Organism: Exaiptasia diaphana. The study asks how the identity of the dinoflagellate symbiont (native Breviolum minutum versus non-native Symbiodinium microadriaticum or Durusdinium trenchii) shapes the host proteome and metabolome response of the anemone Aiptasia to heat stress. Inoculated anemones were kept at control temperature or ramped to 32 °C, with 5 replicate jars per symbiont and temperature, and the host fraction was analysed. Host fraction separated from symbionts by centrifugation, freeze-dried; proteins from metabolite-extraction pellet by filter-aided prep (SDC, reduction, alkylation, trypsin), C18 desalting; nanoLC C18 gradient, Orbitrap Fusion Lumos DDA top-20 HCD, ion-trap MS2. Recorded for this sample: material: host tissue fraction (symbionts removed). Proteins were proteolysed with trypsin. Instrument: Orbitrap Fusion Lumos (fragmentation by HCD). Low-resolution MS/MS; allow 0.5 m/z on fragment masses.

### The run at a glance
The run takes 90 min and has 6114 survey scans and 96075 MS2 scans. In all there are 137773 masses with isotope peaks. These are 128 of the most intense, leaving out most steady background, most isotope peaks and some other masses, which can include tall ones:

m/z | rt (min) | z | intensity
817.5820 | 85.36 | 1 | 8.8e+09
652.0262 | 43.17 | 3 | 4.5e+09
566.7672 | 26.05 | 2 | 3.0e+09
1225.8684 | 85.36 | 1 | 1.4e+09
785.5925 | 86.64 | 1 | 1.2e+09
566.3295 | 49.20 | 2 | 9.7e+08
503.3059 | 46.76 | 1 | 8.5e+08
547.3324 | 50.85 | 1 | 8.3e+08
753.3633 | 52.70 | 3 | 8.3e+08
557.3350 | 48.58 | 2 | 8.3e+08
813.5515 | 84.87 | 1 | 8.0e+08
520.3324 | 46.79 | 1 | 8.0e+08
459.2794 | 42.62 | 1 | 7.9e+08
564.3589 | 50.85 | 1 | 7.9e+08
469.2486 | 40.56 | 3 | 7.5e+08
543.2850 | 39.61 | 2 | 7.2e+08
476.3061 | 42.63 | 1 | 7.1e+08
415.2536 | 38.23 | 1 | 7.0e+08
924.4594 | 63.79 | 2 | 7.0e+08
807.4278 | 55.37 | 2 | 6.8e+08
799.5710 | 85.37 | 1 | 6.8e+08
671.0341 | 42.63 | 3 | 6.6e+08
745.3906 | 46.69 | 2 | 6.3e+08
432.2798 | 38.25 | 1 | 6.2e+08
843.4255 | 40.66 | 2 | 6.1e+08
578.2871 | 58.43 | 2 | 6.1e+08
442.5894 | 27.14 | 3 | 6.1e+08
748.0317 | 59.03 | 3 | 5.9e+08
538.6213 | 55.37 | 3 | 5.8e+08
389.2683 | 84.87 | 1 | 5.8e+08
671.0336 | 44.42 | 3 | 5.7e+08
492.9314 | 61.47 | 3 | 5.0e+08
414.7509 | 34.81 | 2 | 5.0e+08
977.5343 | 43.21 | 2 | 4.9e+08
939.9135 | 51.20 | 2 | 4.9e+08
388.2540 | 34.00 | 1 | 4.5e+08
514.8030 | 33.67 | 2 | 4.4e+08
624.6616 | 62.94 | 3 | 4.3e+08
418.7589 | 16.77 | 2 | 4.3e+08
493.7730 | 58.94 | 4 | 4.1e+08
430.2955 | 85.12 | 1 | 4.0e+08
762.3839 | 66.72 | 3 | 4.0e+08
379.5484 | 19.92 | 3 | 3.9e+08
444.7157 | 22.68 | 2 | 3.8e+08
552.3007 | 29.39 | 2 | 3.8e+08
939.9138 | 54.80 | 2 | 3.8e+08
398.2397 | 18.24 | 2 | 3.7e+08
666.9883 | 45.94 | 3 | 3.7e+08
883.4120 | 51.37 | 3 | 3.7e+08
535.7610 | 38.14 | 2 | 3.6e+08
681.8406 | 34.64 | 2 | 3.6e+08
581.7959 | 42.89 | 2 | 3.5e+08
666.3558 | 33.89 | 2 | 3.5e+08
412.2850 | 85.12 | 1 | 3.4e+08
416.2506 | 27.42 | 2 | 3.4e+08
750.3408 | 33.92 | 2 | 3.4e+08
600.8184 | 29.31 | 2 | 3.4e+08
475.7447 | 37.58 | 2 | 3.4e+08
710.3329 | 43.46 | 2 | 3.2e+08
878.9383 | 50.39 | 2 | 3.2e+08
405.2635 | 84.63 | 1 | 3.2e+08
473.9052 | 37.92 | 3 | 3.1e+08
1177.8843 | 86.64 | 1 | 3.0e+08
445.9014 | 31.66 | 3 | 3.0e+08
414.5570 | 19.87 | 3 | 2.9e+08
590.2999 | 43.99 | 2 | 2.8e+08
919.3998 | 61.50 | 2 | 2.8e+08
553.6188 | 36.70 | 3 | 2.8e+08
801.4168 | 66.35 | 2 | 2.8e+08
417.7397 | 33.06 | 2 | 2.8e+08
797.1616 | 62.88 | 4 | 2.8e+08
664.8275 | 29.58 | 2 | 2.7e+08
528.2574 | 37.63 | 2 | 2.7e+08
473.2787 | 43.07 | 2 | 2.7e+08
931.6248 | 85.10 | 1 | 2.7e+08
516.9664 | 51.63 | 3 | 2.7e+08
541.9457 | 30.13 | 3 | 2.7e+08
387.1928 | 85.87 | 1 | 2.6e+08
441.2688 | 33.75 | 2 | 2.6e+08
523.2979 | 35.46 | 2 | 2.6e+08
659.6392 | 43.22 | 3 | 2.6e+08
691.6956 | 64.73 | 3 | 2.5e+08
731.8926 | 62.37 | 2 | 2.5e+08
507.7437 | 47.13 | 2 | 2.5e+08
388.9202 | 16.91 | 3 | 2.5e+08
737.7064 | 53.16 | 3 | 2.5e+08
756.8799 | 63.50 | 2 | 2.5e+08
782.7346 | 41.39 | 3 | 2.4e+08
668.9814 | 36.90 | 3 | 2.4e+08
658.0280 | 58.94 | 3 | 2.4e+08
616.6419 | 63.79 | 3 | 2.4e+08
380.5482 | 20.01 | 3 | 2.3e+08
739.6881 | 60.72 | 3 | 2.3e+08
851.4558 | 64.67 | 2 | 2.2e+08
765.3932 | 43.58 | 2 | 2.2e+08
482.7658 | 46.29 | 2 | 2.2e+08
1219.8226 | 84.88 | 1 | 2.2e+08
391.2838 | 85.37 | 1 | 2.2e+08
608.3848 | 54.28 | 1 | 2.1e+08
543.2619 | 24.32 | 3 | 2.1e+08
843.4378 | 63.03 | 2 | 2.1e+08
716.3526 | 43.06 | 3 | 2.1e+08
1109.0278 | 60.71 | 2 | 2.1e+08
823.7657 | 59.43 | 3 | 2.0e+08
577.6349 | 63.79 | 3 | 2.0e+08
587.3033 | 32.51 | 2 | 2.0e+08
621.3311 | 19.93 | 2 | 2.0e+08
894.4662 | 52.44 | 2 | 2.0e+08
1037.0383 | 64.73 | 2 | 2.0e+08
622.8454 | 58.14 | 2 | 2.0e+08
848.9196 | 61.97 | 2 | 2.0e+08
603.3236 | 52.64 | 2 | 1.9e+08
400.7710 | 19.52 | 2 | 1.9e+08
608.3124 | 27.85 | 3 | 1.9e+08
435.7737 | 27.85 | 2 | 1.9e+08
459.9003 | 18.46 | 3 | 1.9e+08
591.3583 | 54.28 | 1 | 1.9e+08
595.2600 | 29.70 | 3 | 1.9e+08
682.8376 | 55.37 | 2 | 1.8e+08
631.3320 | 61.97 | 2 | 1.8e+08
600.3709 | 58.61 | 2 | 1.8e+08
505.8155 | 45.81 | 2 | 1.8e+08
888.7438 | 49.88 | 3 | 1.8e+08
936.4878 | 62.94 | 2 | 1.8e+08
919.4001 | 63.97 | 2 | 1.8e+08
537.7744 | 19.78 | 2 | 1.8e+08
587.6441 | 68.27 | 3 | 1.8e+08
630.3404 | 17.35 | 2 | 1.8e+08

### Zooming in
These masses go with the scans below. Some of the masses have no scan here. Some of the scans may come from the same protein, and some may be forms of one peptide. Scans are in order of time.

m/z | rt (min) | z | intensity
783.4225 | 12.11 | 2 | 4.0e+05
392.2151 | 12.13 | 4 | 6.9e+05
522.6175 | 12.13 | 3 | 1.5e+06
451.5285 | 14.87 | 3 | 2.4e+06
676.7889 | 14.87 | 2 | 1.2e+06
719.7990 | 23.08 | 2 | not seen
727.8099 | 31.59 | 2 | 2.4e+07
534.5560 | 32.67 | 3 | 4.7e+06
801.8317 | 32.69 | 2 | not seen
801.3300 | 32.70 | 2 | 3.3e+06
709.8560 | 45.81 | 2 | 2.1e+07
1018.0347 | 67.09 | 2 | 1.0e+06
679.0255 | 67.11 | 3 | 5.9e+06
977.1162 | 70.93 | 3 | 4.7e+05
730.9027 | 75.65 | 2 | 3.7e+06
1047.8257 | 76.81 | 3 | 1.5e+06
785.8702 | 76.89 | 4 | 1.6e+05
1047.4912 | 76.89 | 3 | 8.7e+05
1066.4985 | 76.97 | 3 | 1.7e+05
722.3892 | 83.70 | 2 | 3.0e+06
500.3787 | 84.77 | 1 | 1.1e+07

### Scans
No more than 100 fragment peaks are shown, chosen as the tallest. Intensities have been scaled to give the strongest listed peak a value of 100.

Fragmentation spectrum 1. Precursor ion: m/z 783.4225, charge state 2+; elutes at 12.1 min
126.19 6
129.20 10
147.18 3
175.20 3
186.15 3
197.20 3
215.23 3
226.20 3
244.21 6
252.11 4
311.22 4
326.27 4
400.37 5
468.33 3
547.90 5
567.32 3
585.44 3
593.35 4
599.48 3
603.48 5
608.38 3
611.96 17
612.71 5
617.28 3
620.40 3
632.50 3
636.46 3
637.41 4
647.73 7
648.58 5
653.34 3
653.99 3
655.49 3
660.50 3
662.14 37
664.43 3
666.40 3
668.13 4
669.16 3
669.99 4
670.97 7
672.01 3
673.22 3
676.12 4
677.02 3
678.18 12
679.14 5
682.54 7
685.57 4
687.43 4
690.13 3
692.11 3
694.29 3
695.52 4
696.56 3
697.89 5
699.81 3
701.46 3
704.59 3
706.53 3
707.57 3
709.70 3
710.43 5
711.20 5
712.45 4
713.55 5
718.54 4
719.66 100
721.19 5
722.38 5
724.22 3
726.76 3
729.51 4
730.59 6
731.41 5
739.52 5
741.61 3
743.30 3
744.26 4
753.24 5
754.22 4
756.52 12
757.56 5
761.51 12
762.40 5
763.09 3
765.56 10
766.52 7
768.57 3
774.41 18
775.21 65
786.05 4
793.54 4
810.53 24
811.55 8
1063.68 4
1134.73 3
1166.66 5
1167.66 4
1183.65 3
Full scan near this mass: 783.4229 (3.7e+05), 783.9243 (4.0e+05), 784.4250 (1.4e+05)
Peak annotations:
147.18 y1
244.21 y2
400.37 y3
713.55 y6
810.53 y7
611.96 y11^2
215.23 b2
756.52 b7
1166.66 b11
662.14 b12^2
129.20 y1-18
226.20 y2-18
793.54 y7-17
1063.68 y9-17
1134.73 y10-17
197.20 b2-18
326.27 b3-18
468.33 b5-18
739.52 b7-17
774.41 parent-18^2
757.56 b7 iso1
811.55 y7 iso1
1167.66 b11 iso1
Plausible peptides:
* LTEAANRPPSERPK, high, 98%
From: Endophilin-A (A0A913XHA1)

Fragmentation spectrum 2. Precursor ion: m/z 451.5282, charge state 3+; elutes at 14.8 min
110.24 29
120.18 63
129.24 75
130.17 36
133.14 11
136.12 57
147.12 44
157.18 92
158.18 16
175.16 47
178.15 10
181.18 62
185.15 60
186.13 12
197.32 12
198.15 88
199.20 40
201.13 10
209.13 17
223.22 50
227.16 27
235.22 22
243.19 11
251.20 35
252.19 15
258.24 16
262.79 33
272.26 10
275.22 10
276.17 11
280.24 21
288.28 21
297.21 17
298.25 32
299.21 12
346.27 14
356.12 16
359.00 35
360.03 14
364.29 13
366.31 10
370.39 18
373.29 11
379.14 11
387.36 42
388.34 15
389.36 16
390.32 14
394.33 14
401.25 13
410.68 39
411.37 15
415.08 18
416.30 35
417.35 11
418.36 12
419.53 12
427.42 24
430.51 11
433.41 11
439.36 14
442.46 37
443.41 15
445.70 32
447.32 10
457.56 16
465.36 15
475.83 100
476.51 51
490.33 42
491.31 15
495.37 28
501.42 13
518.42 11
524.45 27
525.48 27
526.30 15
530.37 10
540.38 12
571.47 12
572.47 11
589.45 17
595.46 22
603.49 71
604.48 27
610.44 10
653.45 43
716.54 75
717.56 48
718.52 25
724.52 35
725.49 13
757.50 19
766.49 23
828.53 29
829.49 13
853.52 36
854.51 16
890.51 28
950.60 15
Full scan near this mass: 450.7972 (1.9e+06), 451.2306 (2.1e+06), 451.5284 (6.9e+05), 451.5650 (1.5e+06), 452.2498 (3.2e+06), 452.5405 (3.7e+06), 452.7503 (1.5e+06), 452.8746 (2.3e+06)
Peak annotations:
175.16 y1
272.26 y2
373.29 y3
501.42 y4
366.31 y6^2
828.53 y7
603.49 y10^2
157.18 y1-18
445.70 parent-18^3
120.18 immonium F
829.49 y7 iso1
Plausible peptides:
* FGC(cam)C(cam)PDDKTPR, fairly high, 95%
From: ShKT domain-containing protein (A0A913XRE8)

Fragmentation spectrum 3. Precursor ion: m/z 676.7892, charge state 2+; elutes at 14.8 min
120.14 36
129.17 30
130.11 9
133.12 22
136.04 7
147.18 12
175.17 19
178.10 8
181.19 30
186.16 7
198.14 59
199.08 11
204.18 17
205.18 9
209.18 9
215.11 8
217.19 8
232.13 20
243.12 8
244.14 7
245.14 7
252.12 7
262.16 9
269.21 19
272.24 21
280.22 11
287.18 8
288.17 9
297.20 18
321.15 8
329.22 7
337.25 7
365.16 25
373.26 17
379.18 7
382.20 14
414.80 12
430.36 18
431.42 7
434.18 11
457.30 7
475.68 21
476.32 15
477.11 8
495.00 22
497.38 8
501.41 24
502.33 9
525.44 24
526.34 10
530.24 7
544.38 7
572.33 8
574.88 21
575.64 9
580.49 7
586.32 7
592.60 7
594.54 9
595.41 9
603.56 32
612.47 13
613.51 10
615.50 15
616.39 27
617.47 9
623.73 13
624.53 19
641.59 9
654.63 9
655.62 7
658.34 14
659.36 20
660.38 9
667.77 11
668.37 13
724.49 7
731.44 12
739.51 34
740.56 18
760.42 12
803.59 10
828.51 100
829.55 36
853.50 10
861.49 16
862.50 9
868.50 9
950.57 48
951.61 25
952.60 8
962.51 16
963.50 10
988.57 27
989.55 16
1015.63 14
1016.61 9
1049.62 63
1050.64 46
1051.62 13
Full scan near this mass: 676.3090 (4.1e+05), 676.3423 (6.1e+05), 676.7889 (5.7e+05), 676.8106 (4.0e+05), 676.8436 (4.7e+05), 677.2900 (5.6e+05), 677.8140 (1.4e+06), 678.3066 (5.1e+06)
The same neutral mass as scan 2, in a different charge state and at about the same time. The peaks in common include scan 2's y1, y2, y3, y4, y7 and y10^2.
Peak annotations:
175.17 y1
272.24 y2
373.26 y3
501.41 y4
616.39 y5
731.44 y6
828.51 y7
414.80 y7^2
988.57 y8
495.00 y8^2
574.88 y9^2
603.56 y10^2
205.18 b2
365.16 b3
962.51 b8-18
337.25 a3
497.38 a4
667.77 parent-18^2
502.33 y4 iso1
617.47 y5 iso1
829.55 y7 iso1
963.50 b8-18 iso1
989.55 y8 iso1
Plausible peptides:
* FGC(cam)C(cam)PDDKTPR, high, 99%
From: ShKT domain-containing protein (A0A913XRE8)

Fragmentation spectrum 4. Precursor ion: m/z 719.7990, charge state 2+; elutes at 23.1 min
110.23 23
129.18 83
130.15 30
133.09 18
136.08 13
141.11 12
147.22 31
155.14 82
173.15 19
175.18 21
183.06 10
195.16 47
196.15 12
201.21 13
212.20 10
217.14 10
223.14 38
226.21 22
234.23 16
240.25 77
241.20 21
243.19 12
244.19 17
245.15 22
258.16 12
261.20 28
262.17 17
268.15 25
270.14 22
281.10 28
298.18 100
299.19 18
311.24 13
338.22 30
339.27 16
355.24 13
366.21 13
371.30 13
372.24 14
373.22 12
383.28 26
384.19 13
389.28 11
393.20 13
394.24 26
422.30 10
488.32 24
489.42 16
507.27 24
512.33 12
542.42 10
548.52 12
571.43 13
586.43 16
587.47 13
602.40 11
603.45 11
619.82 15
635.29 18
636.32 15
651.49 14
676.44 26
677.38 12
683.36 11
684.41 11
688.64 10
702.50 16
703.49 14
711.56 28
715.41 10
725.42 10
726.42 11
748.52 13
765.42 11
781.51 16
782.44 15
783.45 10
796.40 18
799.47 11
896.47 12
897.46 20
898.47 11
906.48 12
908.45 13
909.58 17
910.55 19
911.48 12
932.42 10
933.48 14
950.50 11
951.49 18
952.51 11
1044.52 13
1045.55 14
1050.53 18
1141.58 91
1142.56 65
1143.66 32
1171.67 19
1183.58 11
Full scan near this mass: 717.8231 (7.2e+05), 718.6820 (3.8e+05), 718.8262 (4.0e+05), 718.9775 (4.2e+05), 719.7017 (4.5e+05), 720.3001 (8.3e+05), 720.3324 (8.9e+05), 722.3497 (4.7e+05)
Peak annotations:
147.22 y1
234.23 y2
394.24 y3
507.27 y4
796.40 y6
897.46 y7
1044.52 y8
1141.58 y9
571.43 y9^2
651.49 y10^2
298.18 b2
542.42 b4
932.42 b7
1045.55 b8
129.18 y1-18
217.14 y2-17
270.14 a2
898.47 y7 iso1
1142.56 y9 iso1
Plausible peptides:
* HC(cam)PFTC(cam)ELC(cam)SK, high, 99%
From: ShKT domain-containing protein (A0A913XRE8)

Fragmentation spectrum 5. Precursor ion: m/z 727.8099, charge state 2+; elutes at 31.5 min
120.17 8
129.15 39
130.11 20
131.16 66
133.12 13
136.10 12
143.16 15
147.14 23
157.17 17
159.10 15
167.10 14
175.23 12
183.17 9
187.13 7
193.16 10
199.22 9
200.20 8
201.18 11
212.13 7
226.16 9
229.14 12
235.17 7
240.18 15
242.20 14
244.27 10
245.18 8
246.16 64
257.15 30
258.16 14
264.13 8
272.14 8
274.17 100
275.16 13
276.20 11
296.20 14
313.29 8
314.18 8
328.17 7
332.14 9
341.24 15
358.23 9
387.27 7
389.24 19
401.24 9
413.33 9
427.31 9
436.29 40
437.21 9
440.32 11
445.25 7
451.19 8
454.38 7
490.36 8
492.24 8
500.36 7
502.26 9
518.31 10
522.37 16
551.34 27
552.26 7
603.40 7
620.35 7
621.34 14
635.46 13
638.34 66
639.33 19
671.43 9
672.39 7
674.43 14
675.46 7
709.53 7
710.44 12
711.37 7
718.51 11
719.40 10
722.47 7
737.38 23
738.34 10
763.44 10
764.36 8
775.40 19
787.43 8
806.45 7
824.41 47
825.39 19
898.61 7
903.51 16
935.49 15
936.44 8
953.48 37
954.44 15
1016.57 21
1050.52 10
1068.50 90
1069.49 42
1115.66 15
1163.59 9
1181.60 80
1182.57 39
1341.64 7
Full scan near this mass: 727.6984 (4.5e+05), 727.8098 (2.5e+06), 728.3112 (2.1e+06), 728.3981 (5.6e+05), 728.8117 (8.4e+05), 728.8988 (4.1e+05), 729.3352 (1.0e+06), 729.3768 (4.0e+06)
Peak annotations:
147.14 y1
276.20 y2
436.29 y3
551.34 y4
638.34 y5
737.38 y6
824.41 y7
953.48 y8
1068.50 y9
1181.60 y10
1341.64 y11
671.43 y11^2
274.17 b2
387.27 b3
502.26 b4
129.15 y1-18
620.35 y5-18
621.34 y5-17
806.45 y7-18
935.49 y8-18
1050.52 y9-18
1163.59 y10-18
246.16 a2
603.40 a5
437.21 y3 iso1
552.26 y4 iso1
639.33 y5 iso1
738.34 y6 iso1
825.39 y7 iso1
954.44 y8 iso1
1069.49 y9 iso1
1182.57 y10 iso1
Plausible peptides:
* LC(cam)IDESVSDC(cam)EK, high, 99%
From: ShKT domain-containing protein (A0A913XRE8)

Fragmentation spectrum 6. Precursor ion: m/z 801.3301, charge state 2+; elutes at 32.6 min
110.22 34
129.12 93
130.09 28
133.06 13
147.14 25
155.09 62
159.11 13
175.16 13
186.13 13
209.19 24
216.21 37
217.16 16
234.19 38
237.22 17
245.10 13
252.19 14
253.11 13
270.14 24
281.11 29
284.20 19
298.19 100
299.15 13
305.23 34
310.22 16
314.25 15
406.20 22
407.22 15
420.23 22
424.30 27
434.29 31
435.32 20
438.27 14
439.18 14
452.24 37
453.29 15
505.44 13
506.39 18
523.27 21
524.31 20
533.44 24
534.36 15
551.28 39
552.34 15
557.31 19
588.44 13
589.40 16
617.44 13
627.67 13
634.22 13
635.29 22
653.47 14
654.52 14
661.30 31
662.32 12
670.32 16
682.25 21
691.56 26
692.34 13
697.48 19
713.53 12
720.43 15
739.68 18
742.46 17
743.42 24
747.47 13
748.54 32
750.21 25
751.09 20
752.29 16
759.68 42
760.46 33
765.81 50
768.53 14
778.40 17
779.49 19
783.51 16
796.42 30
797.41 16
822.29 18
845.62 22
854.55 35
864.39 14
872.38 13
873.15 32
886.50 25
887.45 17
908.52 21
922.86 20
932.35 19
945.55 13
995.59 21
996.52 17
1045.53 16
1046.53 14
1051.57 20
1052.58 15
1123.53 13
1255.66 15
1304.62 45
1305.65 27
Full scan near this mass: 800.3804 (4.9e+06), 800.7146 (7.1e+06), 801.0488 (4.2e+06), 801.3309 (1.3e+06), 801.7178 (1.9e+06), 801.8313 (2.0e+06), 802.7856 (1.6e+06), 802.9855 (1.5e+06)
Compared with scan 4, the neutral mass is about 163.06 Da heavier. Recurring here: scan 4's b2, b7 and b8. Shifted by that mass: scan 4's y1 to 310.22 (y2 here), y3 to 557.31 (y4 here), y4 to 670.32 (y5 here), y9 to 1304.62 (y10 here).
Peak annotations:
310.22 y2
557.31 y4
670.32 y5
1304.62 y10
298.19 b2
932.35 b7
1045.53 b8
270.14 a2
1305.65 y10 iso1
Plausible peptides:
* HC(cam)PFTC(cam)ELC(cam)SKY, fairly high, 90%
From: ShKT domain-containing protein (A0A913XRE8)

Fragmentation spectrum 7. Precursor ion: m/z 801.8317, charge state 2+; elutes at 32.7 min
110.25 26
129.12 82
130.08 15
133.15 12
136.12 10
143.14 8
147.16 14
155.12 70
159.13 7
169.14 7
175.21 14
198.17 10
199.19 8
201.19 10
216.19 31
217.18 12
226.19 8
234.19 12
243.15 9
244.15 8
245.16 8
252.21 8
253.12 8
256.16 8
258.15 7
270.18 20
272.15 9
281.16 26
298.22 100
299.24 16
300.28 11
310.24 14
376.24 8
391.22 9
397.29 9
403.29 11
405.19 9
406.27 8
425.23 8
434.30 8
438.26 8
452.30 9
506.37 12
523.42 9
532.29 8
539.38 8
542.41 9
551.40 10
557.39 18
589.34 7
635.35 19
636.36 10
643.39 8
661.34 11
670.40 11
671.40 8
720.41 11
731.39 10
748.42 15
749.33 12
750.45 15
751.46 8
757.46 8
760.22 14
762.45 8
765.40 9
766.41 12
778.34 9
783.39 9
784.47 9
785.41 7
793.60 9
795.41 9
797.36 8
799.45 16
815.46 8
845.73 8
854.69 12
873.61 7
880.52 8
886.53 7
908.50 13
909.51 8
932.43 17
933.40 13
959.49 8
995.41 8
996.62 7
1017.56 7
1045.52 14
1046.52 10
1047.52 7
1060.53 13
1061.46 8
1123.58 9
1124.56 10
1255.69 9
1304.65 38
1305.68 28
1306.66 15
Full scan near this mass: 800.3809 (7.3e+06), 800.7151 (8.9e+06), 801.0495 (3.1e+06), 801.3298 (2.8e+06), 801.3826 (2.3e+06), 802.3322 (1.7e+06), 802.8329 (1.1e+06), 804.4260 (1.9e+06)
Peak annotations:
310.24 y2
397.29 y3
557.39 y4
670.40 y5
799.45 y6
959.49 y7
1060.53 y8
1304.65 y10
298.22 b2
542.41 b4
643.39 b5
932.43 b7
1045.52 b8
539.38 y4-18
270.18 a2
1017.56 a8
136.12 immonium Y
933.40 b7 iso1
1046.52 b8 iso1
1061.46 y8 iso1
1305.68 y10 iso1
Plausible peptides:
* HC(cam)PFTC(cam)ELC(cam)SKY as its M+1 isotope, high, 99%
From: ShKT domain-containing protein (A0A913XRE8)

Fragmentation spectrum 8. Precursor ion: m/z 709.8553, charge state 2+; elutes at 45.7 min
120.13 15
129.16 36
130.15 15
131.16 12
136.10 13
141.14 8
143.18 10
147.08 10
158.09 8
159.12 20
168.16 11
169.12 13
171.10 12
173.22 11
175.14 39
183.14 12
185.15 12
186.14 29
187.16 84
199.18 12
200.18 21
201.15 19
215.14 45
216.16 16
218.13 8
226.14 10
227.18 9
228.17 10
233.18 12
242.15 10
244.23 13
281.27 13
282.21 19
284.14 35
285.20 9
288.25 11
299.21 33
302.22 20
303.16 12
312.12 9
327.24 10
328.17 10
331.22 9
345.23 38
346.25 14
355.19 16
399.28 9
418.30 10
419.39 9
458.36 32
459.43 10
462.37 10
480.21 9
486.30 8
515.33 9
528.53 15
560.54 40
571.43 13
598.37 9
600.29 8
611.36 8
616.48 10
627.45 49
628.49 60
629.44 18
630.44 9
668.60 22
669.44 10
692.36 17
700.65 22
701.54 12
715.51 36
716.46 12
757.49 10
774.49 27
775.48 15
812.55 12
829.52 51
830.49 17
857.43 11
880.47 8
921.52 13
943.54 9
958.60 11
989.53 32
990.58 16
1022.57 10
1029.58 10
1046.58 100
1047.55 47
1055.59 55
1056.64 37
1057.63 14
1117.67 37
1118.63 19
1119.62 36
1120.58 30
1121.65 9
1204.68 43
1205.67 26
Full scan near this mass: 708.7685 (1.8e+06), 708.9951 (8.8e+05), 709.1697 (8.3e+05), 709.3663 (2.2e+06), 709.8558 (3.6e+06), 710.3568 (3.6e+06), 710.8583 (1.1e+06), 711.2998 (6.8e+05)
Peak annotations:
175.14 y1
288.25 y2
345.23 y3
458.36 y4
571.43 y5
628.49 y6
715.51 y7
829.52 y8
989.53 y9
1046.58 y10
1117.67 y11
1204.68 y12
215.14 b2
302.22 b3
158.09 y1-17
327.24 y3-18
812.55 y8-17
1029.58 y10-17
284.14 b3-18
355.19 b4-18
187.16 a2
459.43 y4 iso1
629.44 y6 iso1
716.46 y7 iso1
830.49 y8 iso1
990.58 y9 iso1
1047.55 y10 iso1
1118.63 y11 iso1
1205.67 y12 iso1
Plausible peptides:
* DVSAGC(cam)NSGLLGIR, high, 99%
From: ShKT domain-containing protein (A0A913XRE8)

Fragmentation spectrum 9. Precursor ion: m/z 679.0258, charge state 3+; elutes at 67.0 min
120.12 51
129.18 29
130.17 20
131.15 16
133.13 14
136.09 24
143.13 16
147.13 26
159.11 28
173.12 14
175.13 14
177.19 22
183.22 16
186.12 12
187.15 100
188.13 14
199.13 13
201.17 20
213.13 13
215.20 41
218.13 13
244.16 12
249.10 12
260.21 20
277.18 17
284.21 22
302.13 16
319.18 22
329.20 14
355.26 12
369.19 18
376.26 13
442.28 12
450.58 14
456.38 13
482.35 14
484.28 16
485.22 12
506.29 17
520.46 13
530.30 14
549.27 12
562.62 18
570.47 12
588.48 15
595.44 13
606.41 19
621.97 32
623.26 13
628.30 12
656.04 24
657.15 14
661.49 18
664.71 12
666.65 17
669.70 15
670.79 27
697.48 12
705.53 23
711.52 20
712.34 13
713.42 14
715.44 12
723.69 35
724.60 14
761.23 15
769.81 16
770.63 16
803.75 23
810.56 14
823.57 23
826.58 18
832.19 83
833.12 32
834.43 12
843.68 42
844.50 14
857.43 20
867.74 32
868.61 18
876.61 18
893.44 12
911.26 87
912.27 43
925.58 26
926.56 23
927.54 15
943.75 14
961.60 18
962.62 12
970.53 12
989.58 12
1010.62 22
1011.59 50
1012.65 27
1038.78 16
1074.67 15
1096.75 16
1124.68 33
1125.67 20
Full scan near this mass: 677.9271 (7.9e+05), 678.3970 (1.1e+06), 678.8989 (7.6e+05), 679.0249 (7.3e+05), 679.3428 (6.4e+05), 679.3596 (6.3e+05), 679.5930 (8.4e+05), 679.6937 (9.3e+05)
Relative to scan 8, this peptide measures about 616.36 Da heavier. Recurring here: scan 8's b2 and b3. Moved by the same mass: that scan's y3 to 961.60 (y8 here), y4 to 1074.67 (y9 here).
Peak annotations:
147.13 y1
260.21 y2
520.46 y4
961.60 y8
1074.67 y9
666.65 y12^2
723.69 y13^2
803.75 y14^2
867.74 y16^2
911.26 y17^2
215.20 b2
302.13 b3
187.15 a2
355.26 y3-18 or b4-18
623.26 y11^2 or b13^2
832.19 y15^2 or b16^2
120.12 immonium F
962.62 y8 iso1
Plausible peptides:
* DVSAGC(cam)NSGLLGIRDFLLK, high, 99%
From: ShKT domain-containing protein (A0A913XRE8)

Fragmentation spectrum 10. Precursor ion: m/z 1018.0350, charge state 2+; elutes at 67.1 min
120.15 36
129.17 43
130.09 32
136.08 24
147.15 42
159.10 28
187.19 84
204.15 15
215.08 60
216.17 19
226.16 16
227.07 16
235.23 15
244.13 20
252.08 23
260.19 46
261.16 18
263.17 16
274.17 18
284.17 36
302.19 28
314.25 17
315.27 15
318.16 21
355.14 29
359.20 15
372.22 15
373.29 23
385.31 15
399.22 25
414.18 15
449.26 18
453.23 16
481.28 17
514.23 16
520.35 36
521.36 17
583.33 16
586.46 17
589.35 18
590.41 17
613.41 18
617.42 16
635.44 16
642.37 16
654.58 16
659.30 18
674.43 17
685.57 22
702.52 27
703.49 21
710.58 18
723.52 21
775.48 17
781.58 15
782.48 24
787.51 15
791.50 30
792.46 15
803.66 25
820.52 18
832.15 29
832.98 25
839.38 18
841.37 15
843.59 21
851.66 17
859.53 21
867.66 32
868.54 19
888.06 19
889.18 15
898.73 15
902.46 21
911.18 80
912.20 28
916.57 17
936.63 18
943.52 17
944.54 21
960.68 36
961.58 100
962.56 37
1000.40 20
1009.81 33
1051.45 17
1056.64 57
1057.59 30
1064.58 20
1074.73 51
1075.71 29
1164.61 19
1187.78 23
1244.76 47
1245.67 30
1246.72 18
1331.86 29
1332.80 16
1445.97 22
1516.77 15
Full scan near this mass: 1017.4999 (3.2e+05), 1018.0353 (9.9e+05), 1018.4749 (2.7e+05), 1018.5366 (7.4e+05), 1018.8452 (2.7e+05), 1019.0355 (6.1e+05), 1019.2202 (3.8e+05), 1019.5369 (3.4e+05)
Same neutral mass as scan 9, in a different charge state and at about the same time. The peaks in common include that scan's y2, y4, y8, y9, y13^2, y14^2, y16^2 and y17^2.
Peak annotations:
147.15 y1
260.19 y2
520.35 y4
635.44 y5
791.50 y6
961.58 y8
1074.73 y9
1187.78 y10
1244.76 y11
1331.86 y12
1445.97 y13
723.52 y13^2
803.66 y14^2
867.66 y16^2
911.18 y17^2
960.68 y18^2
215.08 b2
302.19 b3
129.17 y1-18
617.42 y5-18
284.17 b3-18
355.14 b4-18
187.19 a2
274.17 a3
373.29 y3 or b4
832.15 y15^2 or b16^2
943.52 b10-18 or y8-18
120.15 immonium F
521.36 y4 iso1
792.46 y6 iso1
962.56 y8 iso1
1075.71 y9 iso1
1245.67 y11 iso1
1332.80 y12 iso1
Plausible peptides:
* DVSAGC(cam)NSGLLGIRDFLLK, high, 99%
From: ShKT domain-containing protein (A0A913XRE8)

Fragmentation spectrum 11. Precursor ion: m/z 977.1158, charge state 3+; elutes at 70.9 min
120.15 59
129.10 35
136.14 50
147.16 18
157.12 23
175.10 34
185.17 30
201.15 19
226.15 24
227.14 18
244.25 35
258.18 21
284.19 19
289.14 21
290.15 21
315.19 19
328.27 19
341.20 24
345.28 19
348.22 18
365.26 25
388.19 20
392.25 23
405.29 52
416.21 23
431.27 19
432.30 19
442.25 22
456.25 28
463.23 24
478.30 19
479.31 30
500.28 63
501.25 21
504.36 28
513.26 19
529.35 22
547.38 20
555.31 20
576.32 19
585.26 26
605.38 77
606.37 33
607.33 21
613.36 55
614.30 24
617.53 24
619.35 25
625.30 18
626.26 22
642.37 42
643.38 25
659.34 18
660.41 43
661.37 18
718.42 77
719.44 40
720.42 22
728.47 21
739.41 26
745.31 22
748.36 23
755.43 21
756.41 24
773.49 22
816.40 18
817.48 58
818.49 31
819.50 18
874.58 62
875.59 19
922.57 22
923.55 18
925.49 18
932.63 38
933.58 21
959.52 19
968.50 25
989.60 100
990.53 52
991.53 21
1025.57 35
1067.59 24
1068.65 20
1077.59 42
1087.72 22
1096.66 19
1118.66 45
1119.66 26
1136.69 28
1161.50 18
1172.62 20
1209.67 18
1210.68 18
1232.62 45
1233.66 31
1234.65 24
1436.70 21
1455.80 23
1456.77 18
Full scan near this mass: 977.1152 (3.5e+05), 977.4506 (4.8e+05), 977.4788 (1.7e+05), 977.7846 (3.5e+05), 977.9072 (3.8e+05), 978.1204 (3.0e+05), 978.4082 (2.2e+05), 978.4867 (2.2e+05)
Peak annotations:
175.10 y1
405.29 y3
504.36 y4
605.38 y5
718.42 y6
817.48 y7
932.63 y8
989.60 y9
1118.66 y10
1232.62 y11
1436.70 y13
185.17 b2
348.22 b3
463.23 b4
739.41 b6
388.19 y3-17
157.12 y1-18 or a2
120.15 immonium F
136.14 immonium Y
606.37 y5 iso1
719.44 y6 iso1
818.49 y7 iso1
933.58 y8 iso1
990.53 y9 iso1
1119.66 y10 iso1
1233.66 y11 iso1
Plausible peptides:
* ALYDFEPENDGELGFNEGDVITVTER, high, 99%
From: Endophilin-A (A0A913XHA1)

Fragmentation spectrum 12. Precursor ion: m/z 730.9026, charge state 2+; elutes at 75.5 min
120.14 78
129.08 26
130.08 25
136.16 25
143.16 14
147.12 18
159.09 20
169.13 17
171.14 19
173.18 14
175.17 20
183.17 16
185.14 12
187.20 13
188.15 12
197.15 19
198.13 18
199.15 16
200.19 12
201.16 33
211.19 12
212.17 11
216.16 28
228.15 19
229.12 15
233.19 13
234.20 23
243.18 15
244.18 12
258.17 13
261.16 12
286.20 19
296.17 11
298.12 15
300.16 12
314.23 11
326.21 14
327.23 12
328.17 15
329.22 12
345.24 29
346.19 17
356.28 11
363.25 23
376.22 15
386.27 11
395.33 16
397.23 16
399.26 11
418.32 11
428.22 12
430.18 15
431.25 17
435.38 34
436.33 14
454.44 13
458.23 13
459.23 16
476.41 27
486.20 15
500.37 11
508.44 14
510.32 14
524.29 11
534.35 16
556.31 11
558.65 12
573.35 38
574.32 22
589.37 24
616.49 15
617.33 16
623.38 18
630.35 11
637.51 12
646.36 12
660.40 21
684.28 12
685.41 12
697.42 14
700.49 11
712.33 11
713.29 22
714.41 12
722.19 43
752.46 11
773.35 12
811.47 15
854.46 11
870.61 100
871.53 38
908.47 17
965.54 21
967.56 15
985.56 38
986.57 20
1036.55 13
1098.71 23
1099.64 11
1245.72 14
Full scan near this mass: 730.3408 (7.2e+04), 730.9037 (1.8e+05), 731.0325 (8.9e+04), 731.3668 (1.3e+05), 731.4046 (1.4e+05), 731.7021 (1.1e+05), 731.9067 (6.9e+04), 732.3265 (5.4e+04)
Peak annotations:
147.12 y1
234.20 y2
589.37 y5
660.40 y6
870.61 y8
1245.72 y11
623.38 y11^2
216.16 b2
573.35 b5-18
854.46 b8-18
345.24 b3-18 or y3-18
363.25 y3 or b3
458.23 b4-18 or y4-18
459.23 b4-17 or y4-17
476.41 y4 or b4
967.56 b9-18 or y9-18
985.56 y9 or b9
1098.71 y10 or b10
722.19 parent-18^2
120.14 immonium F
871.53 y8 iso1
Plausible peptides:
* QSFLDPLALLESK, high, 99%
From: Endophilin-A (A0A913XHA1)

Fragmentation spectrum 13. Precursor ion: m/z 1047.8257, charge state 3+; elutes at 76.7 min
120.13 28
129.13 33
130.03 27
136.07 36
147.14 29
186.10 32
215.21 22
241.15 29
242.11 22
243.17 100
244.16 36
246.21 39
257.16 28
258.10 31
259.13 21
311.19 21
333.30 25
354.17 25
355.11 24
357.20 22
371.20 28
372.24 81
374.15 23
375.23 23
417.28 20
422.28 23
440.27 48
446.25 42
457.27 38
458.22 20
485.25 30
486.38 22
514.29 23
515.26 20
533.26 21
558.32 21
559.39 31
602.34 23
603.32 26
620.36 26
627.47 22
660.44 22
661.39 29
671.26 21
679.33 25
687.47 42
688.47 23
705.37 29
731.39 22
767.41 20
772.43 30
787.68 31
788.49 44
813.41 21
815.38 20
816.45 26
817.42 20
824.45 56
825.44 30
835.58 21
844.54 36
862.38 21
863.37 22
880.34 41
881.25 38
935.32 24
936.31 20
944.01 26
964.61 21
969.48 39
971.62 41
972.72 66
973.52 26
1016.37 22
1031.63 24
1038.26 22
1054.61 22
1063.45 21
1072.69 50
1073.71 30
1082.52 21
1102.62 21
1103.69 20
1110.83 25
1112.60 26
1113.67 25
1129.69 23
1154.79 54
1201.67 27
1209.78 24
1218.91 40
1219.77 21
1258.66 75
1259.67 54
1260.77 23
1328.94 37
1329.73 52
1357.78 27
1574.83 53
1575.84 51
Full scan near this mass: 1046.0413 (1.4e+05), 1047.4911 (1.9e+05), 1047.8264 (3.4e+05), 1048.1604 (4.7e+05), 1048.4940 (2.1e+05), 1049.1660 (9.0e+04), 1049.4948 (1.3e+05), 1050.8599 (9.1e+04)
Peak annotations:
147.14 y1
246.21 y2
375.23 y3
446.25 y4
559.39 y5
687.47 y6
824.45 y7
971.62 y8
1072.69 y9
1201.67 y10
1258.66 y11
1357.78 y12
1574.83 y14
844.54 y15^2
880.34 y16^2
944.01 y17^2
972.72 y18^2
1110.83 y20^2
1218.91 y22^2
1328.94 y24^2
243.17 b3
372.24 b4
485.25 b5
705.37 b7
129.13 y1-18
1054.61 y9-18
1209.78 y22-18^2
354.17 b4-18
816.45 b8-18
215.21 a3
514.29 a6
120.13 immonium F
136.07 immonium Y
688.47 y6 iso1
825.44 y7 iso1
1073.71 y9 iso1
1259.67 y11 iso1
1575.84 y14 iso1
Plausible peptides:
* GGQELGYESEFGQAIGC(cam)VGETFHQLAEVK as its M+1 isotope, high, 99%
From: Endophilin-A (A0A913XHA1)

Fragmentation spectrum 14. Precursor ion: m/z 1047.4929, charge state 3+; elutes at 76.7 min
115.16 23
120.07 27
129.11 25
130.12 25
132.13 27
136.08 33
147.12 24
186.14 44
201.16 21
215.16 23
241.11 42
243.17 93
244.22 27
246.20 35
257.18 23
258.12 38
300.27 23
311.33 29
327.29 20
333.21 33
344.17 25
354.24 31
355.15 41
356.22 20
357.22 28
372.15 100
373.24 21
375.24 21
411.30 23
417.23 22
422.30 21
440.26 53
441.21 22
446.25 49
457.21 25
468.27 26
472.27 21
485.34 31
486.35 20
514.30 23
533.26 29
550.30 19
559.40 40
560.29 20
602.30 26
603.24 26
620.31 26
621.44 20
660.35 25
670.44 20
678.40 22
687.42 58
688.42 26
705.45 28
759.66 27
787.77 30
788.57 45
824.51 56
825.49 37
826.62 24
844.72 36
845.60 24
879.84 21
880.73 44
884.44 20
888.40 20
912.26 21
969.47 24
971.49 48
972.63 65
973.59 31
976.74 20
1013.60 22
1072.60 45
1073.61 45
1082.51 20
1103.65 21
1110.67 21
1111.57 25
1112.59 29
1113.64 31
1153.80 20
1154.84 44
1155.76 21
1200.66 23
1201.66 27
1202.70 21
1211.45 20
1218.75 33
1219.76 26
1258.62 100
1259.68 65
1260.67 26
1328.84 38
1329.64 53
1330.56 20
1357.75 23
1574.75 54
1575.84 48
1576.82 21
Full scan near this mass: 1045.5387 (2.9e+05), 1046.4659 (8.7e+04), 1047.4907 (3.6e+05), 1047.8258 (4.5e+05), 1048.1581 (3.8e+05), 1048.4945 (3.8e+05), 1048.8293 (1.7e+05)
Peak annotations:
147.12 y1
246.20 y2
375.24 y3
446.25 y4
559.40 y5
687.42 y6
824.51 y7
971.49 y8
1072.60 y9
1201.66 y10
1258.62 y11
1357.75 y12
1574.75 y14
787.77 y14^2
844.72 y15^2
879.84 y16^2
972.63 y18^2
1110.67 y20^2
1218.75 y22^2
1328.84 y24^2
115.16 b2
243.17 b3
372.15 b4
485.34 b5
705.45 b7
129.11 y1-18
357.22 y3-18
355.15 b4-17
468.27 b5-17
215.16 a3
457.21 a5
514.30 a6
344.17 a4 or y6^2
120.07 immonium F
136.08 immonium Y
373.24 b4 iso1
560.29 y5 iso1
688.42 y6 iso1
825.49 y7 iso1
1202.70 y10 iso1
1259.68 y11 iso1
1575.84 y14 iso1
Plausible peptides:
* GGQELGYESEFGQAIGC(cam)VGETFHQLAEVK, high, 99%
From: Endophilin-A (A0A913XHA1)

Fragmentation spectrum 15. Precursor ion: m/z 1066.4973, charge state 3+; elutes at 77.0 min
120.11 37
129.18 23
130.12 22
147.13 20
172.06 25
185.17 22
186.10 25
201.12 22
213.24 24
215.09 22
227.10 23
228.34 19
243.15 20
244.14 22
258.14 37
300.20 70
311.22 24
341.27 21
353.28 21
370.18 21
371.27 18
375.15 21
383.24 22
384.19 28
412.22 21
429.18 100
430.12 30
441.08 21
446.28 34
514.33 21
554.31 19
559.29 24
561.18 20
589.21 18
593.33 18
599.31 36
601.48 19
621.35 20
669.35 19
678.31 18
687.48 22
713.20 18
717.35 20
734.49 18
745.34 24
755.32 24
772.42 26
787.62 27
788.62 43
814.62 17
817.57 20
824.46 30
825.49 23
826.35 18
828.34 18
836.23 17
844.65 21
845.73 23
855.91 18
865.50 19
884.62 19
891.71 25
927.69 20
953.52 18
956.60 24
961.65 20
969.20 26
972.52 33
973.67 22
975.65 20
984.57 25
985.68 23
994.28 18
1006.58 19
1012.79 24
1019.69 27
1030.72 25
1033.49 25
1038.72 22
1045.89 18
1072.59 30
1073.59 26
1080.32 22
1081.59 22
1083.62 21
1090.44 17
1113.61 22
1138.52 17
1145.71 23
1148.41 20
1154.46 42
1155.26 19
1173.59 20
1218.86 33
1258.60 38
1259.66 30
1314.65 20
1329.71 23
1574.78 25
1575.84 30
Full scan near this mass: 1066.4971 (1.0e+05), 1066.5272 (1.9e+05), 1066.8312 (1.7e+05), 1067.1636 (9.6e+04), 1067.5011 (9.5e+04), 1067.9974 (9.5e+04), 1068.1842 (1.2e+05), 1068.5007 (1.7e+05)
Relative to scan 14, this peptide measures about 57.01 Da heavier. Recurring here: that scan's y6, y7, y9, y11, y14, y15^2, y18^2 and y22^2. Moved by the same mass: that scan's b2 to 172.06, b3 to 300.20, b4 to 429.18.
Peak annotations:
147.13 y1
375.15 y3
446.28 y4
559.29 y5
687.48 y6
824.46 y7
1072.59 y9
601.48 y10^2
1258.60 y11
1574.78 y14
844.65 y15^2
972.52 y18^2
1154.46 y21^2
1218.86 y22^2
172.06 b2
300.20 b3
429.18 b4
599.31 b6
953.52 y8-18
745.34 b7-17
1090.44 b10-17
120.11 immonium F
430.12 b4 iso1
1073.59 y9 iso1
1259.66 y11 iso1
1575.84 y14 iso1
Plausible peptides:
* (cam)-GGQELGYESEFGQAIGC(cam)VGETFHQLAEVK, medium, 75%
* another sequence or form, very low, 25%
From: Endophilin-A (A0A913XHA1), if the peptide is right

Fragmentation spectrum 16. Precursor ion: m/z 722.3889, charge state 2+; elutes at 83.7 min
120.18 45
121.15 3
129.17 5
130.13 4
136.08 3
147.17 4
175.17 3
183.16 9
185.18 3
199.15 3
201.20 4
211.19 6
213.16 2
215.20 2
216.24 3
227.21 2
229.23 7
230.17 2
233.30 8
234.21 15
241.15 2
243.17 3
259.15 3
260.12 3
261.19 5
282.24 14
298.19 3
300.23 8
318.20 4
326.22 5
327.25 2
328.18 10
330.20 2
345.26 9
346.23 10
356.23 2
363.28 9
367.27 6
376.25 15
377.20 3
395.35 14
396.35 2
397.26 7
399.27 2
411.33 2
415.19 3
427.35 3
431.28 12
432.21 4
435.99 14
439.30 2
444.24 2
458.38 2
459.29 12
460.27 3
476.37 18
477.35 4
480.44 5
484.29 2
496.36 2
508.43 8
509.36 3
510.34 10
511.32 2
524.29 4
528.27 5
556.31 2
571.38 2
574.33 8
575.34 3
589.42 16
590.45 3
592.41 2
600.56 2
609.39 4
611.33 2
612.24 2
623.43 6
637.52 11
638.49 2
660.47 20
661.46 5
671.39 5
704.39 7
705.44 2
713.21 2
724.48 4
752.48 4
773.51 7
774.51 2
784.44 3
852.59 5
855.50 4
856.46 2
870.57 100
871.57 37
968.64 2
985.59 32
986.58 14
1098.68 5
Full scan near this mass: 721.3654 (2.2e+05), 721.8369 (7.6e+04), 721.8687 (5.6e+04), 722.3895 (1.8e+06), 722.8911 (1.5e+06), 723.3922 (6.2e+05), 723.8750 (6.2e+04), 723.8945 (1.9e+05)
Relative to scan 12, the neutral mass is about 17.03 Da lighter. Recurring here: scan 12's y1, y2, y5, y6 and y8. Moved by the same mass: scan 12's b2 to 199.15.
Peak annotations:
147.17 y1
234.21 y2
363.28 y3
476.37 y4
589.42 y5
660.47 y6
773.51 y7
870.57 y8
435.99 y8^2
985.59 y9
1098.68 y10
199.15 b2
346.23 b3
459.29 b4
574.33 b5
671.39 b6
784.44 b7
855.50 b8
129.17 y1-18
216.24 y2-18
345.26 y3-18
571.38 y5-18
852.59 y8-18
328.18 b3-18
556.31 b5-18
318.20 a3
431.28 a4
120.18 immonium F
460.27 b4 iso1
477.35 y4 iso1
575.34 b5 iso1
590.45 y5 iso1
661.46 y6 iso1
774.51 y7 iso1
856.46 b8 iso1
871.57 y8 iso1
986.58 y9 iso1
Plausible peptides:
* (pyro)-QSFLDPLALLESK, high, 99%
From: Endophilin-A (A0A913XHA1)

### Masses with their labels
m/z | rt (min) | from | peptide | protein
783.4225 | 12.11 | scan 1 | LTEAANRPPSERPK | Endophilin-A (A0A913XHA1)
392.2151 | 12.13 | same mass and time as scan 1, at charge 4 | LTEAANRPPSERPK | Endophilin-A (A0A913XHA1)
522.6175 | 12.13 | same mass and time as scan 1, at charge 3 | LTEAANRPPSERPK | Endophilin-A (A0A913XHA1)
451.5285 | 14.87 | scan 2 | FGC(cam)C(cam)PDDKTPR | ShKT domain-containing protein (A0A913XRE8)
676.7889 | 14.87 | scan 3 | FGC(cam)C(cam)PDDKTPR | ShKT domain-containing protein (A0A913XRE8)
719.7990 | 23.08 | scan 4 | HC(cam)PFTC(cam)ELC(cam)SK | ShKT domain-containing protein (A0A913XRE8)
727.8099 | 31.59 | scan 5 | LC(cam)IDESVSDC(cam)EK | ShKT domain-containing protein (A0A913XRE8)
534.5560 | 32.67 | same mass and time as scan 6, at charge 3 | HC(cam)PFTC(cam)ELC(cam)SKY | ShKT domain-containing protein (A0A913XRE8)
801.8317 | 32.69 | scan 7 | HC(cam)PFTC(cam)ELC(cam)SKY as its M+1 isotope | ShKT domain-containing protein (A0A913XRE8)
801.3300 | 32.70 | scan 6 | HC(cam)PFTC(cam)ELC(cam)SKY | ShKT domain-containing protein (A0A913XRE8)
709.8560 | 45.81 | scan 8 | DVSAGC(cam)NSGLLGIR | ShKT domain-containing protein (A0A913XRE8)
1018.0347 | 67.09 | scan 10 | DVSAGC(cam)NSGLLGIRDFLLK | ShKT domain-containing protein (A0A913XRE8)
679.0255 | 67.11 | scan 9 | DVSAGC(cam)NSGLLGIRDFLLK | ShKT domain-containing protein (A0A913XRE8)
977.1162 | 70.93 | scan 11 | ALYDFEPENDGELGFNEGDVITVTER | Endophilin-A (A0A913XHA1)
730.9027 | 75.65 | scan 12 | QSFLDPLALLESK | Endophilin-A (A0A913XHA1)
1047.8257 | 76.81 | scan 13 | GGQELGYESEFGQAIGC(cam)VGETFHQLAEVK as its M+1 isotope | Endophilin-A (A0A913XHA1)
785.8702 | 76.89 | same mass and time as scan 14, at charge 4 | GGQELGYESEFGQAIGC(cam)VGETFHQLAEVK | Endophilin-A (A0A913XHA1)
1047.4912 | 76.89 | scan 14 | GGQELGYESEFGQAIGC(cam)VGETFHQLAEVK | Endophilin-A (A0A913XHA1)
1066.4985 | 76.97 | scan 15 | (cam)-GGQELGYESEFGQAIGC(cam)VGETFHQLAEVK (uncertain) | Endophilin-A (A0A913XHA1), if the peptide is right
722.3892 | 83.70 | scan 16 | (pyro)-QSFLDPLALLESK | Endophilin-A (A0A913XHA1)
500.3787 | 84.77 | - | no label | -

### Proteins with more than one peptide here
- Scans 1, 11, 12, 13, 14 and 16: 4 peptides of Endophilin-A (A0A913XHA1). These scans cover residues 100-128, 137-149, 244-257 and 299-324 of its 349 residues. Scan 15 may belong here too.
- Scans 2, 3, 4, 5, 6, 7, 8, 9 and 10: 6 peptides of ShKT domain-containing protein (A0A913XRE8). These scans cover residues 56-66, 78-89 and 159-189 of its 189 residues.